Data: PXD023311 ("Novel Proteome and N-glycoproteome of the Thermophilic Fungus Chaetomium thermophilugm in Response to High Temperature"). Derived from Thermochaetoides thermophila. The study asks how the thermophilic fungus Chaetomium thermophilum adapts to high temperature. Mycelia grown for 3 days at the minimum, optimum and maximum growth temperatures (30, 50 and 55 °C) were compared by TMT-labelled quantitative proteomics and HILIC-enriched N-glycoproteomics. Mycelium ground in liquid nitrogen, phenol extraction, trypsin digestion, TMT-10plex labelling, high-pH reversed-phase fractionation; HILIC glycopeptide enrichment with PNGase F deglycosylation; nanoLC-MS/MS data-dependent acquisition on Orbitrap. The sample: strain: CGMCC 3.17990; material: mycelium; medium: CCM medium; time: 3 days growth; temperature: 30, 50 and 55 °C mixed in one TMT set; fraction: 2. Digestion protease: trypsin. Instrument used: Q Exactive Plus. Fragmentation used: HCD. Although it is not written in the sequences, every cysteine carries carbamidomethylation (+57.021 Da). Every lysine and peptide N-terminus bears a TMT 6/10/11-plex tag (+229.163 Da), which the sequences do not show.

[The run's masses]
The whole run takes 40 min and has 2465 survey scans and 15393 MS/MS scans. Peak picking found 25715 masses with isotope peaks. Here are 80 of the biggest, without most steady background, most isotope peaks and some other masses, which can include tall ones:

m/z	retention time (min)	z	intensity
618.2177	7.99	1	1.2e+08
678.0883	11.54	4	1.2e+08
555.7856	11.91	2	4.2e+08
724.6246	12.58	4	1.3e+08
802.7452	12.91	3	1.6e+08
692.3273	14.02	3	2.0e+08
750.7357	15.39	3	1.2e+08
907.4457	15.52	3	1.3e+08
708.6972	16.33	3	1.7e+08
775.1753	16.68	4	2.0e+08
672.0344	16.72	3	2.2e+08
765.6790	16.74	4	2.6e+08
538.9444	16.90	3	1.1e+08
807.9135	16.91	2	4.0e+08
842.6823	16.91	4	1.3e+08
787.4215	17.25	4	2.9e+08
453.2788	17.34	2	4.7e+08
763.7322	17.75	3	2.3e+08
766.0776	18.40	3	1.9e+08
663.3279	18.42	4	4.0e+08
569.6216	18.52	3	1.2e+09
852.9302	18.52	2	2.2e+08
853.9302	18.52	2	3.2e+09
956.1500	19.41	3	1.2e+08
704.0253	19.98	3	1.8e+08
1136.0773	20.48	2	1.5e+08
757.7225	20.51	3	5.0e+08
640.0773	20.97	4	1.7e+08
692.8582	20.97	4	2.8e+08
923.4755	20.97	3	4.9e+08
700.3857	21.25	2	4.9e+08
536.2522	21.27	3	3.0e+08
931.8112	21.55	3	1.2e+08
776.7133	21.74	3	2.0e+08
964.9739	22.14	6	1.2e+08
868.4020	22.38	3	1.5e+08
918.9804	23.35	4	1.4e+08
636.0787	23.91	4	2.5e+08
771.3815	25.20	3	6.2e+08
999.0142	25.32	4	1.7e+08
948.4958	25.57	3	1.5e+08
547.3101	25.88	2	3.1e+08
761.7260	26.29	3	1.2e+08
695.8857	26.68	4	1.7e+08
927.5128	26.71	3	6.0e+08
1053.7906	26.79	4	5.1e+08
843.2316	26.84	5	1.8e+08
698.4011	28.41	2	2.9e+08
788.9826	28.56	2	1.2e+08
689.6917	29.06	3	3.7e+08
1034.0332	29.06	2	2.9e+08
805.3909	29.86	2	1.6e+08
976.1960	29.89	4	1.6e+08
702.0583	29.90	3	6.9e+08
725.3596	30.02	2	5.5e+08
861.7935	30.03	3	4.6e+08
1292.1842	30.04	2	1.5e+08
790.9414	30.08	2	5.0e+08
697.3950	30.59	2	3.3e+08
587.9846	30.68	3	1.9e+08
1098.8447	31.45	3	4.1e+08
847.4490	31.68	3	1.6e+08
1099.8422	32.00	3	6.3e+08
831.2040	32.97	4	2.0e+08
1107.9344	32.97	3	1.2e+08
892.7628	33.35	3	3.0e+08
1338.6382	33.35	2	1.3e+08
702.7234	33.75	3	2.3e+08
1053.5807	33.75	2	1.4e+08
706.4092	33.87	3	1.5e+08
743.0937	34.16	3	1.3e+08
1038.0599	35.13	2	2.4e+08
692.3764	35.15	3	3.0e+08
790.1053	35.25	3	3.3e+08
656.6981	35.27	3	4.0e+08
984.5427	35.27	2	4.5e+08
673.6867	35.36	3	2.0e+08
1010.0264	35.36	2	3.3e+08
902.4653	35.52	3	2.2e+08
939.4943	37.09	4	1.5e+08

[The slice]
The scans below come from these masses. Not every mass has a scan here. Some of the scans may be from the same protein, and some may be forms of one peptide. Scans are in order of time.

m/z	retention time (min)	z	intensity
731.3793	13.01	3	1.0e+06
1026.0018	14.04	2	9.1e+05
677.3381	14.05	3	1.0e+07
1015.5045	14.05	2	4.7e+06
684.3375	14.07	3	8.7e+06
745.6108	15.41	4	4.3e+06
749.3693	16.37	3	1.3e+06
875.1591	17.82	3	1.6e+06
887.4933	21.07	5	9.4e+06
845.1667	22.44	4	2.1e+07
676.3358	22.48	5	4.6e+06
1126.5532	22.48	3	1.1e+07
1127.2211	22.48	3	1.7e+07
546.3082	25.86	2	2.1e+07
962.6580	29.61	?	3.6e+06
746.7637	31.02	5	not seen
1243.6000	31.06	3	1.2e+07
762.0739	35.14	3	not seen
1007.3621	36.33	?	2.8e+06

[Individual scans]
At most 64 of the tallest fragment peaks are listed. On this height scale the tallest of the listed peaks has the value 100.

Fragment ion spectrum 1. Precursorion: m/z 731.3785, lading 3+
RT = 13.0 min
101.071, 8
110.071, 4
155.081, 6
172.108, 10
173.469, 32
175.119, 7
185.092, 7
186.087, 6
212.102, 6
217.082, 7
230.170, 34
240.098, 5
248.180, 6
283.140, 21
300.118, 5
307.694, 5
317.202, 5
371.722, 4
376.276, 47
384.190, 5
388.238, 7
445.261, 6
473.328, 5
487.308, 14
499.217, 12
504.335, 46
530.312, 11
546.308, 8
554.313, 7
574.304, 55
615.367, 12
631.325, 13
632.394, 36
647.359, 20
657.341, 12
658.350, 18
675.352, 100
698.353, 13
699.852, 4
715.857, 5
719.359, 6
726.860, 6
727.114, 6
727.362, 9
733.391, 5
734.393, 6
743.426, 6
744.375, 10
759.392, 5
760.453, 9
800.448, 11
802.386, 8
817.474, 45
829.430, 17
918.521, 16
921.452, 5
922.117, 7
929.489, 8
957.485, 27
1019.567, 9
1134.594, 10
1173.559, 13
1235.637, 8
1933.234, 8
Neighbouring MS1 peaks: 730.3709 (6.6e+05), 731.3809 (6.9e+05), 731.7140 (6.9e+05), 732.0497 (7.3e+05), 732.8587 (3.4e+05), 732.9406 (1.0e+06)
Ranked matches:
#1 SAGETPGQTDTTGQQQK (99%)
Source protein: Early meiotic induction protein 1 (CTHT_0007440, G0RYP7, Chaetomium thermophilum)
Identified fragments:
101.071 → immonium Q
155.081 → internal PG
186.087 → internal GQ
217.082 → internal TD
230.170 → tag ion
283.140 → internal PGQ
317.202 → b1
376.276 → y1
384.190 → internal TPGQ
388.238 → b2
445.261 → b3
487.308 → y2-NH3
499.217 → internal PGQTD
504.335 → y2
546.308 → a4
574.304 → b4
615.367 → y3-NH3
632.394 → y3
647.359 → a5
657.341 → b5-H2O
675.352 → b5
743.426 → y4-NH3
759.392 → y12++
760.453 → y4
800.448 → y5-NH3
817.474 → y5
829.430 → b7
918.521 → y6
929.489 → a8
957.485 → b8
1019.567 → y7
1134.594 → y8
1173.559 → b10
1235.637 → y9

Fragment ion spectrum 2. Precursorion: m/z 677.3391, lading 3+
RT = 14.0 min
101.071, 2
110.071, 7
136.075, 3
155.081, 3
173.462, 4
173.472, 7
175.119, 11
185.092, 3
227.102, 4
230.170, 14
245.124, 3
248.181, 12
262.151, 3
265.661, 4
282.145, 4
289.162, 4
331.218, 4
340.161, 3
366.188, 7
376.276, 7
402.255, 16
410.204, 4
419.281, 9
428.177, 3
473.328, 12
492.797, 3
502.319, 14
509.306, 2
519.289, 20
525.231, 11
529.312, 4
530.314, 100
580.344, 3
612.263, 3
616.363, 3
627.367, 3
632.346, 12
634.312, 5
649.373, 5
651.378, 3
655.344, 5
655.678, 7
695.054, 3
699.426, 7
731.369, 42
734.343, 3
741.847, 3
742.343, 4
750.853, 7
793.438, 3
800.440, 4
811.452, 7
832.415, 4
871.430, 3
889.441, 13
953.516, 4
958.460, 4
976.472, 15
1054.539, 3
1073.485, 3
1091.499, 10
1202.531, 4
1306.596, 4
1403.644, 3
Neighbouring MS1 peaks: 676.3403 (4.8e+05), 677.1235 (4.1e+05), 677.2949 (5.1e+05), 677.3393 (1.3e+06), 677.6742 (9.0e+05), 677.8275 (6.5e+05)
Ranked matches:
#1 TAQPPSQDSGTPDSAVSR (99%)
Source protein: non-specific serine/threonine protein kinase (CTHT_0000300, G0RXT3, Chaetomium thermophilum)
Identified fragments:
101.071 → immonium Q
175.119 → y1
185.092 → internal PS
230.170 → tag ion
245.124 → y2-NH3
262.151 → y2
282.145 → internal PPS
331.218 → b1
366.188 → y7++
402.255 → b2
410.204 → internal QPPS
428.177 → internal PSQD
502.319 → a3
519.289 → y5
525.231 → internal PPSQD
530.314 → b3
612.263 → internal PPSQDS
627.367 → b4
634.312 → y6
731.369 → y7
741.847 → y15-H2O++
742.343 → y15-NH3++
750.853 → y15++
793.438 → b6-H2O
811.452 → b6
832.415 → y8
871.430 → y9-H2O
889.441 → y9
958.460 → y10-H2O
976.472 → y10
1054.539 → b8
1073.485 → y11-H2O
1091.499 → y11
1202.531 → y12-NH3
1306.596 → y13
1403.644 → y14

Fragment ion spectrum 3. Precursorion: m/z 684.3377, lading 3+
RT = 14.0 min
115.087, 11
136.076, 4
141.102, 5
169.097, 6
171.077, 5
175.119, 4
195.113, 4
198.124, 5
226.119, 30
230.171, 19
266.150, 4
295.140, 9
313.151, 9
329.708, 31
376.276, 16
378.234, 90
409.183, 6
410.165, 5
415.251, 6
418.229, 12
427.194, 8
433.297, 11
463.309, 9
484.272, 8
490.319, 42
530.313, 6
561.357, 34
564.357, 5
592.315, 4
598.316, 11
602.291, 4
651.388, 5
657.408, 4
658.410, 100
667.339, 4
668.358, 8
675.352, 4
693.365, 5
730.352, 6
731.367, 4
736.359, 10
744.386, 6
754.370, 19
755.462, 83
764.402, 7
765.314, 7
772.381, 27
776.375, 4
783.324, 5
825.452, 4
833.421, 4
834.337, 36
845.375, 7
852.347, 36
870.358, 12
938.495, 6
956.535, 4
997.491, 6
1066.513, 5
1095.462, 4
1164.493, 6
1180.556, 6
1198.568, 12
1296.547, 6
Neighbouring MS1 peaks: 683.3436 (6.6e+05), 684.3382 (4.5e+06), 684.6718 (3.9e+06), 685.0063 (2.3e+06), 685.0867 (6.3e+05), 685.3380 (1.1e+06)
Ranked matches:
#1 ANS(+79.97)NSSPQSNPPAGGK (98%)
Source protein: Uncharacterized protein (CTHT_0006400, G0RYE4, Chaetomium thermophilum)
Identified fragments:
141.102 → internal PA-CO
169.097 → internal PA
195.113 → internal PP
198.124 → internal PQ-CO
226.119 → internal PQ
230.171 → tag ion
266.150 → internal PPA
295.140 → internal SPQ-H2O
313.151 → internal SPQ
329.708 → y5++
376.276 → y1
378.234 → y6++
415.251 → b2
427.194 → internal PQSN
433.297 → y2
484.272 → b3-H3PO4
490.319 → y3
561.357 → y4
598.316 → b4-H3PO4
658.410 → y5
755.462 → y6
765.314 → b5-H2O
772.381 → b6-H3PO4
783.324 → b5
852.347 → b6-H2O
870.358 → b6
956.535 → y8
997.491 → b8-H3PO4
1095.462 → b8
1164.493 → b9-H2O
1198.568 → b10-H3PO4
1296.547 → b10

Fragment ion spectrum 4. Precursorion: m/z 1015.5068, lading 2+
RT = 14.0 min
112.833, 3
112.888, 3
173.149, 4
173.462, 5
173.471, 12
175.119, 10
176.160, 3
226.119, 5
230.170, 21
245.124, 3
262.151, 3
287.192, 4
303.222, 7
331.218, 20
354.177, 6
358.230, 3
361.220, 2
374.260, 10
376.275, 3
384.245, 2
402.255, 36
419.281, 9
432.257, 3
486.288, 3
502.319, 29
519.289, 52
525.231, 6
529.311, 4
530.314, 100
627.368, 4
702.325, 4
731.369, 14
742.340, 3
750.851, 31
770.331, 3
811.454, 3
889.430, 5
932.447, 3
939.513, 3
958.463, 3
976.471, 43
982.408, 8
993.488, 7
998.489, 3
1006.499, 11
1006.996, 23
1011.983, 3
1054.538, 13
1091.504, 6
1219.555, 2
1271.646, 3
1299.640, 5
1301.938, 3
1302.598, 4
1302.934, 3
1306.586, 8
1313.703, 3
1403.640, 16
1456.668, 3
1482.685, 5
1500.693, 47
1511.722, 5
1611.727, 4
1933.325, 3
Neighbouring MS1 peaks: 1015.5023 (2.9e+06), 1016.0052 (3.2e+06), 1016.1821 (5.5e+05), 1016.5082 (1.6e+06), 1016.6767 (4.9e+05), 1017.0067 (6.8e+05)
The same neutral mass as scan 2, at another charge and at about the same time. The peaks in common include that scan's y5, y7, y9, y10, y11, y13, y14 and y15++.
Ranked matches:
#1 TAQPPSQDSGTPDSAVSR (99%)
Source protein: non-specific serine/threonine protein kinase (CTHT_0000300, G0RXT3, Chaetomium thermophilum)
Identified fragments:
175.119 → y1
226.119 → internal QP
230.170 → tag ion
245.124 → y2-NH3
262.151 → y2
303.222 → a1
331.218 → b1
361.220 → y3
374.260 → a2
384.245 → b2-H2O
402.255 → b2
432.257 → y4
502.319 → a3
519.289 → y5
525.231 → internal PPSQD
530.314 → b3
627.368 → b4
702.325 → y14++
731.369 → y7
742.340 → y15-NH3++
750.851 → y15++
811.454 → b6
889.430 → y9
939.513 → b7
958.463 → y10-H2O
976.471 → y10
1006.499 → precursor-H2O++
1006.996 → precursor-NH3++
1054.538 → b8
1091.504 → y11
1219.555 → y12
1271.646 → a11
1299.640 → b11
1306.586 → y13
1403.640 → y14
1482.685 → y15-H2O
1500.693 → y15
1511.722 → b13
1611.727 → y16-NH3

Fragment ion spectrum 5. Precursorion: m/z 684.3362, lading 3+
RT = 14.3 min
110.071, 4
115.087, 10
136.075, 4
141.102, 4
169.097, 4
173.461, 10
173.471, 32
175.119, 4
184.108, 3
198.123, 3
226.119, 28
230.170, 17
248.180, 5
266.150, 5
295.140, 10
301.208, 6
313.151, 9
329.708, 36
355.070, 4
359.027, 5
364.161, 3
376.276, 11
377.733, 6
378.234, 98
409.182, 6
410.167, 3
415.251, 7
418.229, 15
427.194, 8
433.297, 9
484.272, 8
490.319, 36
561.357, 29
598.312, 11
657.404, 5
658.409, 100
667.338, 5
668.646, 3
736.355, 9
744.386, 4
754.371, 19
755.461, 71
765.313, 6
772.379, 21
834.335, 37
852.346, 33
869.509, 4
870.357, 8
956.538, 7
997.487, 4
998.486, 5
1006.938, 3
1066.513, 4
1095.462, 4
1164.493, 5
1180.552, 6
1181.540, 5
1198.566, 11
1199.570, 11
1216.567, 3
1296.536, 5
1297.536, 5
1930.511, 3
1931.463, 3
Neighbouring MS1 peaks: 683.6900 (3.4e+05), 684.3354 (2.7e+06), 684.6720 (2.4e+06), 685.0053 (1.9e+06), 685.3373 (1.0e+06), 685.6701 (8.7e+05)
The same precursor as scan 3 and at about the same time. The peaks in common include scan 3's y2, y3, y4, y5, y5++, y6, y6++ and y8.
Ranked matches:
#1 ANS(+79.97)NSSPQSNPPAGGK (95%)
Source protein: Uncharacterized protein (CTHT_0006400, G0RYE4, Chaetomium thermophilum)
Identified fragments:
141.102 → internal PA-CO
169.097 → internal PA
198.123 → internal PQ-CO
226.119 → internal PQ
230.170 → tag ion
266.150 → internal PPA
295.140 → internal SPQ-H2O
301.208 → b1
313.151 → internal SPQ
329.708 → y5++
376.276 → y1
378.234 → y6++
415.251 → b2
427.194 → internal PQSN
433.297 → y2
484.272 → b3-H3PO4
490.319 → y3
561.357 → y4
598.312 → b4-H3PO4
658.409 → y5
755.461 → y6
765.313 → b5-H2O
772.379 → b6-H3PO4
852.346 → b6-H2O
869.509 → y7
870.357 → b6
956.538 → y8
997.487 → b8-H3PO4
998.486 → b8-H3PO4 M+1
1095.462 → b8
1164.493 → b9-H2O
1198.566 → b10-H3PO4
1199.570 → b10-H3PO4 M+1
1296.536 → b10
1297.536 → b10 M+1

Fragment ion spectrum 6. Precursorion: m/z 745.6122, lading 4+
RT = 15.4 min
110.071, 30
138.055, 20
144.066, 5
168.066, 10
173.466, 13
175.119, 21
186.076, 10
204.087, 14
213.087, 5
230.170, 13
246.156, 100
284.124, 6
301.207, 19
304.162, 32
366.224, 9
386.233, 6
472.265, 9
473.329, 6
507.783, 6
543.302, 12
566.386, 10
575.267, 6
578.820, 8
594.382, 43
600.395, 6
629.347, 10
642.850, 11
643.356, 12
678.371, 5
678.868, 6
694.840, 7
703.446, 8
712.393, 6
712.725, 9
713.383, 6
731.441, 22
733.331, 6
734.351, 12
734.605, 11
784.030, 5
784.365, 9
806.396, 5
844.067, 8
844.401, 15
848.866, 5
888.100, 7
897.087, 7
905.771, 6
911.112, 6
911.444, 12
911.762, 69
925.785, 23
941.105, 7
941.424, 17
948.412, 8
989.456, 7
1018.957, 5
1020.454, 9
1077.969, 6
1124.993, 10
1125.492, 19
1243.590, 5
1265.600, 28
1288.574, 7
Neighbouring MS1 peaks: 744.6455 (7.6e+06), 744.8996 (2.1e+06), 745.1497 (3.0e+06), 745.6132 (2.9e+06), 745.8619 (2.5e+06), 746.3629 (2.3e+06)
Ranked matches:
#1 APPVHPDAAAQASSAEGGQGAQSAGPNER and a sodium ion in place of a proton (+21.982 Da), position not fixed by the fragments (40%)
#2 none of these (60%)
Source protein: Uncharacterized protein (CTHT_0006400, G0RYE4, Chaetomium thermophilum), if the peptide is right
Identified fragments:
110.071 → immonium H
175.119 → y1
230.170 → tag ion
284.124 → internal PDA
301.207 → b1
304.162 → y2
366.224 → b5++
472.265 → b7++
507.783 → b8++
543.302 → b9++
566.386 → a4
578.820 → b10++
594.382 → b4
642.850 → b11++
643.356 → b11++ M+1
678.371 → b12++
678.868 → b12++ M+1
703.446 → a5
731.441 → b5
1018.957 → y22++
1124.993 → y24++
1125.492 → y24++ M+1

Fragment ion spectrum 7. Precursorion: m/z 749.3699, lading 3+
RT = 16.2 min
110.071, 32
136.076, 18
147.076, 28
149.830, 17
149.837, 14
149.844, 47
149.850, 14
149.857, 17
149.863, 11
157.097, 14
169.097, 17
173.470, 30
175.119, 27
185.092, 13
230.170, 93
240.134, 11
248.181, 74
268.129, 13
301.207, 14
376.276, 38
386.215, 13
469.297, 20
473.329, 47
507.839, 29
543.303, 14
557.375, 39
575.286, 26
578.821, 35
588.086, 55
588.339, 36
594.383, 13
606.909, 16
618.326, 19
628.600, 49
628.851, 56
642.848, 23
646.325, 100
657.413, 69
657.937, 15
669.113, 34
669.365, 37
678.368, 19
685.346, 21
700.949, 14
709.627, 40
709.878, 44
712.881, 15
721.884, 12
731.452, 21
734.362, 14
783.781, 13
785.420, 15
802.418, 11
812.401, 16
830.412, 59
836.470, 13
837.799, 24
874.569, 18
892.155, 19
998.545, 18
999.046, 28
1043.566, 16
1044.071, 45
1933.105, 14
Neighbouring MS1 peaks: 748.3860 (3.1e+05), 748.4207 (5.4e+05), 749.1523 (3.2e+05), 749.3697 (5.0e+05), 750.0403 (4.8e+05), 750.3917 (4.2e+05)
Ranked matches:
#1 APPVHPDAAAQASSAEGGQGAQ (90%)
Source protein: Uncharacterized protein (CTHT_0006400, G0RYE4, Chaetomium thermophilum)
Identified fragments:
110.071 → immonium H
147.076 → y1
230.170 → tag ion
301.207 → b1
543.303 → b9++
578.821 → b10++
594.383 → b4
642.848 → b11++
669.365 → b12-H2O++
678.368 → b12++
712.881 → b13-H2O++
721.884 → b13++

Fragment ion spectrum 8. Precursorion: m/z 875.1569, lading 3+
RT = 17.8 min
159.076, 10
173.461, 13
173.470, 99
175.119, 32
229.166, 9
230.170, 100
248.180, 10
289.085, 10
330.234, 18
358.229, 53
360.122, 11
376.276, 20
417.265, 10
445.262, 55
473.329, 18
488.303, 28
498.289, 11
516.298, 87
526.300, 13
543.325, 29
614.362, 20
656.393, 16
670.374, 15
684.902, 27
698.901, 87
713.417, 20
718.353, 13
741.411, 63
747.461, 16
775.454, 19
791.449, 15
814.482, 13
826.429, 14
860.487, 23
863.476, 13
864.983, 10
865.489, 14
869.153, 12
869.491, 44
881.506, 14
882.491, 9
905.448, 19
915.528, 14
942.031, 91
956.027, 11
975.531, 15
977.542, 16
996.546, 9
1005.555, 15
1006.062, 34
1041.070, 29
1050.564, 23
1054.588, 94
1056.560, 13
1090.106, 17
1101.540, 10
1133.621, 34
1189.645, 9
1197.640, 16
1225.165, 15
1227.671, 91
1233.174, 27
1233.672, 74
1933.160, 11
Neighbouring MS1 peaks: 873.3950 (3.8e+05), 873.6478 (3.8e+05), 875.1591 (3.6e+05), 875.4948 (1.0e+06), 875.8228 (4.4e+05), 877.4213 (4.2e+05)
Ranked matches:
#1 QSAPGAPGSGKPSQTTVAPIGTR (99%)
Source protein: Uncharacterized protein (CTHT_0006400, G0RYE4, Chaetomium thermophilum)
Identified fragments:
159.076 → internal SA
175.119 → y1
230.170 → tag ion
330.234 → a1
358.229 → b1
417.265 → a2
445.262 → b2
488.303 → a3
498.289 → b3-H2O
516.298 → b3
526.300 → y5-NH3
543.325 → y5
614.362 → y6
656.393 → internal PGSGK
670.374 → b5
698.901 → b11++
713.417 → a6
741.411 → b6
814.482 → y8
869.153 → precursor-H2O+++
915.528 → y9
942.031 → y17++
956.027 → b16++
977.542 → y18++
996.546 → b17-H2O++
1005.555 → b17++
1006.062 → y19++
1041.070 → b18++
1054.588 → y20++
1090.106 → y21++
1133.621 → y22++
1227.671 → y12

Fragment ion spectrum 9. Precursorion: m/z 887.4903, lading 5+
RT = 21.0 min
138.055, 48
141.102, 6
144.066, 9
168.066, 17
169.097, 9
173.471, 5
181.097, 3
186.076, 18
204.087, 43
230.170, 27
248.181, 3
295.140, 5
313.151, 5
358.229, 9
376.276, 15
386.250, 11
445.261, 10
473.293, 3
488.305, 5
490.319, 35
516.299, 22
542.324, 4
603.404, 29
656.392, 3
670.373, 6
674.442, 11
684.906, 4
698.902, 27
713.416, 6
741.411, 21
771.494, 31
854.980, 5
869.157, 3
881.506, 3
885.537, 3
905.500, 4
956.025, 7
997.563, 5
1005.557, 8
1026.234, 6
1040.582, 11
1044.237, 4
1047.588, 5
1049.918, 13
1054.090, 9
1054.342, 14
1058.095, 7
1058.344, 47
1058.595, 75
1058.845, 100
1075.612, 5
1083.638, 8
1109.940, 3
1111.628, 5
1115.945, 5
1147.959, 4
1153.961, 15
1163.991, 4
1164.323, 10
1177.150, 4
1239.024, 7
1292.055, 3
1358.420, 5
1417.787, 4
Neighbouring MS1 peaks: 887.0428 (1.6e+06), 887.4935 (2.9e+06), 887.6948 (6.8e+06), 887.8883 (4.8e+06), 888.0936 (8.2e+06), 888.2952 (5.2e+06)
Ranked matches:
#1 QSAPGAPGSGKPSQTTVAPIGTRPSVTSAPTNPALNK with O-linked sugar of composition HexNAc1 (+203.079 Da) (unlocalised) (90%)
Source protein: Uncharacterized protein (CTHT_0006400, G0RYE4, Chaetomium thermophilum)
Identified fragments:
138.055 → ox HexNAc fragment
141.102 → internal AP-CO
144.066 → ox HexNAc fragment
168.066 → ox HexNAc-2H2O
169.097 → internal AP
186.076 → ox HexNAc-H2O
204.087 → ox HexNAc
230.170 → tag ion
295.140 → internal PSQ-H2O
313.151 → internal PSQ
358.229 → b1
376.276 → y1
386.250 → y5++
445.261 → b2
473.293 → y2-NH3
488.305 → a3
490.319 → y2
516.299 → b3
542.324 → y8++
603.404 → y3
656.392 → internal PGSGK
670.373 → b5
674.442 → y4
698.902 → b11++
713.416 → a6
741.411 → b6
771.494 → y5
854.980 → b14++
869.157 → b23+++
885.537 → y6
905.500 → b15++
956.025 → b16++
1005.557 → b17++
1026.234 → b28+++
1049.918 → b29+++
1058.344 → Y0++++
1058.595 → Y0++++ M+1
1058.845 → Y0++++ M+2
1075.612 → y19++
1083.638 → y8
1115.945 → b31+++
1153.961 → b32+++
1163.991 → y31+++
1164.323 → y31+++ M+1
1239.024 → y34+++
1417.787 → y26++

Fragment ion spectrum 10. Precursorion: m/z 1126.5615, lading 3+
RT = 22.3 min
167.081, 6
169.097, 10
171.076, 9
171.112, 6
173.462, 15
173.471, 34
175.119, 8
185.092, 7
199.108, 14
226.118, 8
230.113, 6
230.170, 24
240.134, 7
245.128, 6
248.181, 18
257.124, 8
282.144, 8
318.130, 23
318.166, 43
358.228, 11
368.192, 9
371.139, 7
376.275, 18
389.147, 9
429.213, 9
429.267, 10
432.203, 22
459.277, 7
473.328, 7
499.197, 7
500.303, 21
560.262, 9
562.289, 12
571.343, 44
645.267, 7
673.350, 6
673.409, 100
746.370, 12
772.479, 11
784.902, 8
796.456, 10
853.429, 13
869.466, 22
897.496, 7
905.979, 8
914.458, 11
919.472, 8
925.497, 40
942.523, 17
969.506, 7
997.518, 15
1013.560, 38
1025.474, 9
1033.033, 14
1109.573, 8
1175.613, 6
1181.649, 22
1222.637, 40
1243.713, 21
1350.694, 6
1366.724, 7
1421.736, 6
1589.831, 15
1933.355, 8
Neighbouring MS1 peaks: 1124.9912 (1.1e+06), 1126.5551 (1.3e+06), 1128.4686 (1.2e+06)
Ranked matches:
#1 QAAAPQEPSSESSDCSTATPSSSLVPAEK (90%)
Source protein: Large ribosomal subunit protein mL38 (CTHT_0028920, G0S7V2, Chaetomium thermophilum)
Identified fragments:
230.170 → tag ion
240.134 → internal AAP
358.228 → b1
368.192 → internal AAPQ
376.275 → y1
429.267 → b2
500.303 → b3
571.343 → b4
673.409 → y4
772.479 → y5
796.456 → b6
897.496 → a7
925.497 → b7
1109.573 → b9
1243.713 → y10

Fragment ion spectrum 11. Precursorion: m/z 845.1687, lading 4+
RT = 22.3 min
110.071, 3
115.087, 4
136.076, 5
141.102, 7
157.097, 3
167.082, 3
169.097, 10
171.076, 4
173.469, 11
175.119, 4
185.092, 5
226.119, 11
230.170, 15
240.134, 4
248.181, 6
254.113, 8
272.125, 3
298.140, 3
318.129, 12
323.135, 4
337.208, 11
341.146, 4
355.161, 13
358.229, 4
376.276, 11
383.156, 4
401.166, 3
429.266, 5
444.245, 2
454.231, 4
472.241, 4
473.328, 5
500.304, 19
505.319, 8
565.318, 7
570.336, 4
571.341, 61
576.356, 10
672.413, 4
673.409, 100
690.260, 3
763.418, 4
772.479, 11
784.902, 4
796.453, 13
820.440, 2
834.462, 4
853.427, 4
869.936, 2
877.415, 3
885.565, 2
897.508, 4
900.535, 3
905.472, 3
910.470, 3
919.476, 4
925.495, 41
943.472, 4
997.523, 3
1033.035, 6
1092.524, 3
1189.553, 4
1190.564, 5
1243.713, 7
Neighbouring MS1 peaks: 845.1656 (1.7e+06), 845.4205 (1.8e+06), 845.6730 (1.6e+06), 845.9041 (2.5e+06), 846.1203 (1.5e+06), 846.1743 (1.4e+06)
The same neutral mass as scan 10, in a different charge state and at about the same time. The peaks in common include scan 10's b3, b4, b6, b7, y1, y4, y5 and y10.
Ranked matches:
#1 QAAAPQEPSSESSDCSTATPSSSLVPAEK (90%)
Source protein: Large ribosomal subunit protein mL38 (CTHT_0028920, G0S7V2, Chaetomium thermophilum)
Identified fragments:
141.102 → internal AP-CO
157.097 → internal PS-CO
167.082 → internal PS-H2O
169.097 → internal AP
185.092 → internal PS
226.119 → internal PQ
230.170 → tag ion
240.134 → internal AAP
254.113 → internal PSS-H2O
272.125 → internal PSS
298.140 → internal PAE
337.208 → y4++
355.161 → internal PQE
358.229 → b1
376.276 → y1
401.166 → internal EPSS
429.266 → b2
472.241 → internal PSSSL
500.304 → b3
505.319 → y2
565.318 → y9-NH3++
571.341 → b4
576.356 → y3
673.409 → y4
772.479 → y5
796.453 → b6
885.565 → y6
925.495 → b7
1243.713 → y10

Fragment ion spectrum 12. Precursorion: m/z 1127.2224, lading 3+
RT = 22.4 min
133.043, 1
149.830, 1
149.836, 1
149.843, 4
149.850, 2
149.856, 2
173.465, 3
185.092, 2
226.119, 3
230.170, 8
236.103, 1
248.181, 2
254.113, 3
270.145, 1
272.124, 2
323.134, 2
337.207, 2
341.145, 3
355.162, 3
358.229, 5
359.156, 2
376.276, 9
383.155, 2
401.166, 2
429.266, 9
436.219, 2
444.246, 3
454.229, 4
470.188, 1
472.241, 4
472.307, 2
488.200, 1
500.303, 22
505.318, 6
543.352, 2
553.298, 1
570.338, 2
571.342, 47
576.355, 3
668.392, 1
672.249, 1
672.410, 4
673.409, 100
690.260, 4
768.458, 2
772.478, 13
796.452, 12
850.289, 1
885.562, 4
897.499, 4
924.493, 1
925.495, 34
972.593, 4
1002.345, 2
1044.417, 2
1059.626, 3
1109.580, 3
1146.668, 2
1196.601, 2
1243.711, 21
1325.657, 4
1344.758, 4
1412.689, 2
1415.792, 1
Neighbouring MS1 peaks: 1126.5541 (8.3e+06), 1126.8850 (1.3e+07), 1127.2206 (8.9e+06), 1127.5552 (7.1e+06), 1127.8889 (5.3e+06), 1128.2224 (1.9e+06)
Ranked matches:
#1 QAAAPQEPSSESSDCSTATPSSSLVPAEK picked at isotope +2 (99%)
Source protein: Large ribosomal subunit protein mL38 (CTHT_0028920, G0S7V2, Chaetomium thermophilum)
Identified fragments:
133.043 → immonium C(cam)
185.092 → internal PS
226.119 → internal PQ
230.170 → tag ion
254.113 → internal PSS-H2O
270.145 → internal ATP
272.124 → internal PSS
337.207 → y4++
355.162 → internal PQE
358.229 → b1
359.156 → internal PSSS
376.276 → y1
401.166 → internal EPSS
429.266 → b2
472.241 → internal PSSSL
472.307 → a3
488.200 → internal PSSES
500.303 → b3
505.318 → y2
571.342 → b4
576.355 → y3
668.392 → b5
673.409 → y4
768.458 → a6
772.478 → y5
796.452 → b6
885.562 → y6
897.499 → a7
925.495 → b7
972.593 → y7
1059.626 → y8
1109.580 → b9
1146.668 → y9
1196.601 → b10
1243.711 → y10
1325.657 → b11
1344.758 → y11
1412.689 → b12
1415.792 → y12

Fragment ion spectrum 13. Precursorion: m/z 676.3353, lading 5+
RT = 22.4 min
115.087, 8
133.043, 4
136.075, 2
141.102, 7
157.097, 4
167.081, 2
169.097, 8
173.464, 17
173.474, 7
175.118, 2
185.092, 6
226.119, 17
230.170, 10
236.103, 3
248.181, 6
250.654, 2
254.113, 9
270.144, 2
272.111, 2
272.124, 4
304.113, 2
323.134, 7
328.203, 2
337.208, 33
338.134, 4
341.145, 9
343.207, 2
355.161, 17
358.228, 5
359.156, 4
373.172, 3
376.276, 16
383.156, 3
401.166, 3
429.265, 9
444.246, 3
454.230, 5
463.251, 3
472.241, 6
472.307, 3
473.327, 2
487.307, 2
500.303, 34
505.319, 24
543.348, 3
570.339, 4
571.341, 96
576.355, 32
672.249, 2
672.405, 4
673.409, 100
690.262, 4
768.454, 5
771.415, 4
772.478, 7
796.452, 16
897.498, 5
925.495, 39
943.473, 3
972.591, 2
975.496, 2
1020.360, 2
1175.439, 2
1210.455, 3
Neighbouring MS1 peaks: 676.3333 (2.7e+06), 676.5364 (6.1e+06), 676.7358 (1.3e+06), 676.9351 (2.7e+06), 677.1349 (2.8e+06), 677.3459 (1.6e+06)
Same neutral mass as scan 11, at another charge and at about the same time. The peaks in common include that scan's b6, b7, y1, y2, y3, y4, y4++ and y5.
Ranked matches:
#1 QAAAPQEPSSESSDCSTATPSSSLVPAEK (90%)
Source protein: Large ribosomal subunit protein mL38 (CTHT_0028920, G0S7V2, Chaetomium thermophilum)
Identified fragments:
133.043 → immonium C(cam)
141.102 → internal AP-CO
157.097 → internal PS-CO
167.081 → internal PS-H2O
169.097 → internal AP
185.092 → internal PS
226.119 → internal PQ
230.170 → tag ion
254.113 → internal PSS-H2O
270.144 → internal ATP
272.124 → internal PSS
304.113 → internal SSE
328.203 → y4-H2O++
337.208 → y4++
355.161 → internal PQE
358.228 → b1
359.156 → internal PSSS
373.172 → internal TPSS
376.276 → y1
401.166 → internal EPSS
429.265 → b2
472.241 → internal PSSSL
472.307 → a3
487.307 → y2-H2O
500.303 → b3
505.319 → y2
543.348 → a4
571.341 → b4
576.355 → y3
673.409 → y4
768.454 → a6
772.478 → y5
796.452 → b6
897.498 → a7
925.495 → b7
972.591 → y7

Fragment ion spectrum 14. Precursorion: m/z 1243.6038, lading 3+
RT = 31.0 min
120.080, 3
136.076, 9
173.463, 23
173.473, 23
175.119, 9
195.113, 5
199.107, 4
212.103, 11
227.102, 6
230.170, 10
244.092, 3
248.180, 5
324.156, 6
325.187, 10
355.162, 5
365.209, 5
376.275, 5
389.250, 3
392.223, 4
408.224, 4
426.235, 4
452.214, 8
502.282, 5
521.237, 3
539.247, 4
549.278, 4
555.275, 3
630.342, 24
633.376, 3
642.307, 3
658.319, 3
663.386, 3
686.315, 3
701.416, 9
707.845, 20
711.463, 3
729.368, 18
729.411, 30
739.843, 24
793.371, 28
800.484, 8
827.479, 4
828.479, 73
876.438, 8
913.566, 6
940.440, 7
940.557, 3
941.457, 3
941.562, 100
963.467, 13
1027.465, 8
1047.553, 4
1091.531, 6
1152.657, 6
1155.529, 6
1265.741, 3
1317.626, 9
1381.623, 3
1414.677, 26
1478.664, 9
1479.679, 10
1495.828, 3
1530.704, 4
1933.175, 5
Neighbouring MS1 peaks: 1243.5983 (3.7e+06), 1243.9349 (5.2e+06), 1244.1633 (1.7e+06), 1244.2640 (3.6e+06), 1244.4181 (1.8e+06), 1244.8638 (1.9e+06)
Ranked matches:
#1 GNTQVVLPNLTESYSSSQDPPEQSFPM(+15.99)CTIR picked at isotope +1 (98%)
Source protein: peptidylprolyl isomerase (CTHT_0030680, G0S447, Chaetomium thermophilum)
Identified fragments:
120.080 → immonium F
136.076 → immonium Y
175.119 → y1
195.113 → internal PP
199.107 → internal PE-CO
212.103 → internal PN
227.102 → internal PE
230.170 → tag ion
244.092 → internal QD
324.156 → internal PPE
325.187 → internal LPN
355.162 → internal PEQ
389.250 → y3
426.235 → internal PNLT
452.214 → internal PPEQ
502.282 → b3
539.247 → internal PPEQS
549.278 → y4
555.275 → internal PNLTE
630.342 → b4
642.307 → internal PNLTES
686.315 → internal PPEQSF
701.416 → a5
707.845 → y12-CH4SO++
729.368 → y6-CH4SO
729.411 → b5
739.843 → y12++
793.371 → y6
800.484 → a6
828.479 → b6
876.438 → y7-CH4SO
913.566 → a7
940.440 → y7
941.562 → b7
963.467 → y8-CH4SO
1027.465 → y8
1091.531 → y9-CH4SO
1152.657 → b9
1155.529 → y9
1265.741 → b10
1317.626 → y11-CH4SO
1381.623 → y11
1414.677 → y12-CH4SO
1478.664 → y12
1479.679 → y12 M+1
1495.828 → b12

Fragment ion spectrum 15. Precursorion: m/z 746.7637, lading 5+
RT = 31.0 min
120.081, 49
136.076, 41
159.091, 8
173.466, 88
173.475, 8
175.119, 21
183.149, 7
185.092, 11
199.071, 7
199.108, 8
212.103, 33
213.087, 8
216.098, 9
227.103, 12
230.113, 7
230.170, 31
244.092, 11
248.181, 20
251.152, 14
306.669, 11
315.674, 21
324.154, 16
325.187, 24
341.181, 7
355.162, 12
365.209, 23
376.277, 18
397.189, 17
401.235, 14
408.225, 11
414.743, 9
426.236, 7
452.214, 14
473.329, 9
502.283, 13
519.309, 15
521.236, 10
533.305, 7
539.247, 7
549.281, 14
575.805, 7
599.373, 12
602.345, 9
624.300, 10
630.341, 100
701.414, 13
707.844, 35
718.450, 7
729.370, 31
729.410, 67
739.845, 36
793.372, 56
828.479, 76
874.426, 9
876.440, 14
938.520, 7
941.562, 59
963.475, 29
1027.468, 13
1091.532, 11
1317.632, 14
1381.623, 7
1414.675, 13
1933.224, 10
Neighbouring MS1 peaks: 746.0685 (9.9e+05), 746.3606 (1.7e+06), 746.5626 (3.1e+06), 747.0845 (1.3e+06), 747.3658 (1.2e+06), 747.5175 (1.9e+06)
Ranked matches:
#1 GNTQVVLPNLTESYSSSQDPPEQSFPM(+15.99)CTIR picked at isotope +2 (85%)
#2 none of these (15%)
Source protein: peptidylprolyl isomerase (CTHT_0030680, G0S447, Chaetomium thermophilum)
Identified fragments:
120.081 → immonium F
136.076 → immonium Y
175.119 → y1
185.092 → internal DP-CO
199.108 → internal PE-CO
212.103 → internal PN
213.087 → internal DP
216.098 → internal NT
227.103 → internal PE
230.113 → internal TQ
230.170 → tag ion
244.092 → internal QD
324.154 → internal PPE
325.187 → internal LPN
355.162 → internal PEQ
397.189 → y6++
401.235 → b2
426.236 → internal PNLT
452.214 → internal PPEQ
502.283 → b3
539.247 → internal PPEQS
549.281 → y4
602.345 → a4
630.341 → b4
701.414 → a5
707.844 → y12-CH4SO++
729.370 → y6-CH4SO
729.410 → b5
739.845 → y12++
793.372 → y6
828.479 → b6
876.440 → y7-CH4SO
941.562 → b7
963.475 → y8-CH4SO
1027.468 → y8
1091.532 → y9-CH4SO
1317.632 → y11-CH4SO
1381.623 → y11
1414.675 → y12-CH4SO

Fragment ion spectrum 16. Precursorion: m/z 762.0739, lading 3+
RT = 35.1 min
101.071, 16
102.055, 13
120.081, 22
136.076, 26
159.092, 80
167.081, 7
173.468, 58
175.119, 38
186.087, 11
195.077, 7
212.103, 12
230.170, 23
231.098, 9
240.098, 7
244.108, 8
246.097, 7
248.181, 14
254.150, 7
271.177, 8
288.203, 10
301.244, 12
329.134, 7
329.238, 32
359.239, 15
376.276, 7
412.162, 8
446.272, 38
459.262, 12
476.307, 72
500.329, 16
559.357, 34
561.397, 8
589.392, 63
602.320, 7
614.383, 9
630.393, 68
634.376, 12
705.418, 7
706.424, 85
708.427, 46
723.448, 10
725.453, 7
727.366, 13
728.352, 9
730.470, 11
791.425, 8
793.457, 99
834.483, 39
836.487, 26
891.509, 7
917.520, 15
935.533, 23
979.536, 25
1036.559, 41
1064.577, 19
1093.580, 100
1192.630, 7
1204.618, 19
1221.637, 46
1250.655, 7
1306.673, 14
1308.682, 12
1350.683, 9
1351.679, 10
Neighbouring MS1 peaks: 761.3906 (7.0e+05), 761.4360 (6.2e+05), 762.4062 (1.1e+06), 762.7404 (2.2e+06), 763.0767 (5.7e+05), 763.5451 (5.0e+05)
Ranked matches:
#1 VFIN(+0.98)QTEQGGWYALSALR picked at isotope +1 (45%)
#2 VFINQTEQGGWYALSALR picked at isotope +2 (30%)
#3 VFINQ(+0.98)TEQGGWYALSALR picked at isotope +1 (10%)
A deamidated peptide is hard to tell from a heavier isotope of the unmodified one.
Source protein: non-specific serine/threonine protein kinase (CTHT_0000300, G0RXT3, Chaetomium thermophilum)
Identified fragments for the leading candidate:
101.071 → immonium Q
102.055 → immonium E
120.081 → immonium F
136.076 → immonium Y
159.092 → immonium W
175.119 → y1
186.087 → internal QG
230.170 → tag ion
231.098 → internal TE
244.108 → internal GW
271.177 → y2-NH3
288.203 → y2
301.244 → a1
329.238 → b1
359.239 → y3
446.272 → y4
476.307 → b2
559.357 → y5
561.397 → a3
589.392 → b3
602.320 → y11-H2O++
630.393 → y6
793.457 → y7
979.536 → y8
1036.559 → y9
1093.580 → y10
1204.618 → y11-NH3
1221.637 → y11
1350.683 → y12
1351.679 → y12 M+1

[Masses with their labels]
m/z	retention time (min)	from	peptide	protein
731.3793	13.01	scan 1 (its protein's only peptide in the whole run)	SAGETPGQTDTTGQQQK	Early meiotic induction protein 1 (G0RYP7) (rests on one peptide)
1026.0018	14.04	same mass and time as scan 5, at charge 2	ANS(+79.97)NSSPQSNPPAGGK	Uncharacterized protein (G0RYE4)
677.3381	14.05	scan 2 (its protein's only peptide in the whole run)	TAQPPSQDSGTPDSAVSR	non-specific serine/threonine protein kinase (G0RXT3) (rests on one peptide)
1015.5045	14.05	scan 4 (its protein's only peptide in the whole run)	TAQPPSQDSGTPDSAVSR	non-specific serine/threonine protein kinase (G0RXT3) (rests on one peptide)
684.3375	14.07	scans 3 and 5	ANS(+79.97)NSSPQSNPPAGGK	Uncharacterized protein (G0RYE4)
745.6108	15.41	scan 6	APPVHPDAAAQASSAEGGQGAQSAGPNER with a sodium ion in place of a proton (+21.982 Da) (unlocalised) (only a guess)	Uncharacterized protein (G0RYE4), if the peptide is right
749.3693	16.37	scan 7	APPVHPDAAAQASSAEGGQGAQ	Uncharacterized protein (G0RYE4)
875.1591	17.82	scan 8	QSAPGAPGSGKPSQTTVAPIGTR	Uncharacterized protein (G0RYE4)
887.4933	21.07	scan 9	QSAPGAPGSGKPSQTTVAPIGTRPSVTSAPTNPALNK with O-linked sugar of composition HexNAc1 (+203.079 Da) (unlocalised)	Uncharacterized protein (G0RYE4)
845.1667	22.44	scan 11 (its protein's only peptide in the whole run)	QAAAPQEPSSESSDCSTATPSSSLVPAEK	Large ribosomal subunit protein mL38 (G0S7V2) (rests on one peptide)
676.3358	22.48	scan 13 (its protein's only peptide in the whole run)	QAAAPQEPSSESSDCSTATPSSSLVPAEK	Large ribosomal subunit protein mL38 (G0S7V2) (rests on one peptide)
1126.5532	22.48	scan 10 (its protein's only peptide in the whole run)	QAAAPQEPSSESSDCSTATPSSSLVPAEK	Large ribosomal subunit protein mL38 (G0S7V2) (rests on one peptide)
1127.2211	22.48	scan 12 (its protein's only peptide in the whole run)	QAAAPQEPSSESSDCSTATPSSSLVPAEK picked at isotope +2	Large ribosomal subunit protein mL38 (G0S7V2) (rests on one peptide)
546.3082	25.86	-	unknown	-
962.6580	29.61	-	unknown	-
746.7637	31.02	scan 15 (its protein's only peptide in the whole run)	GNTQVVLPNLTESYSSSQDPPEQSFPM(+15.99)CTIR picked at isotope +2	peptidylprolyl isomerase (G0S447) (rests on one peptide)
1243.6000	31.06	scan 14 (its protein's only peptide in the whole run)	GNTQVVLPNLTESYSSSQDPPEQSFPM(+15.99)CTIR picked at isotope +1	peptidylprolyl isomerase (G0S447) (rests on one peptide)
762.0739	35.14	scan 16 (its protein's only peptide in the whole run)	VFIN(+0.98)QTEQGGWYALSALR picked at isotope +1 (uncertain)	non-specific serine/threonine protein kinase (G0RXT3) (rests on one peptide)
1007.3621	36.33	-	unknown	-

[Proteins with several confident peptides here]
- Scans 2, 4 and 16: 2 peptides of non-specific serine/threonine protein kinase (CTHT_0000300, G0RXT3, Chaetomium thermophilum). These scans cover residues 454-471 and 691-708 of its 1250 residues.
- Scans 3, 5, 7, 8 and 9: 4 peptides of Uncharacterized protein (CTHT_0006400, G0RYE4, Chaetomium thermophilum). These scans cover residues 246-267, 277-292 and 319-355 of its 424 residues. Scan 6 may belong here too.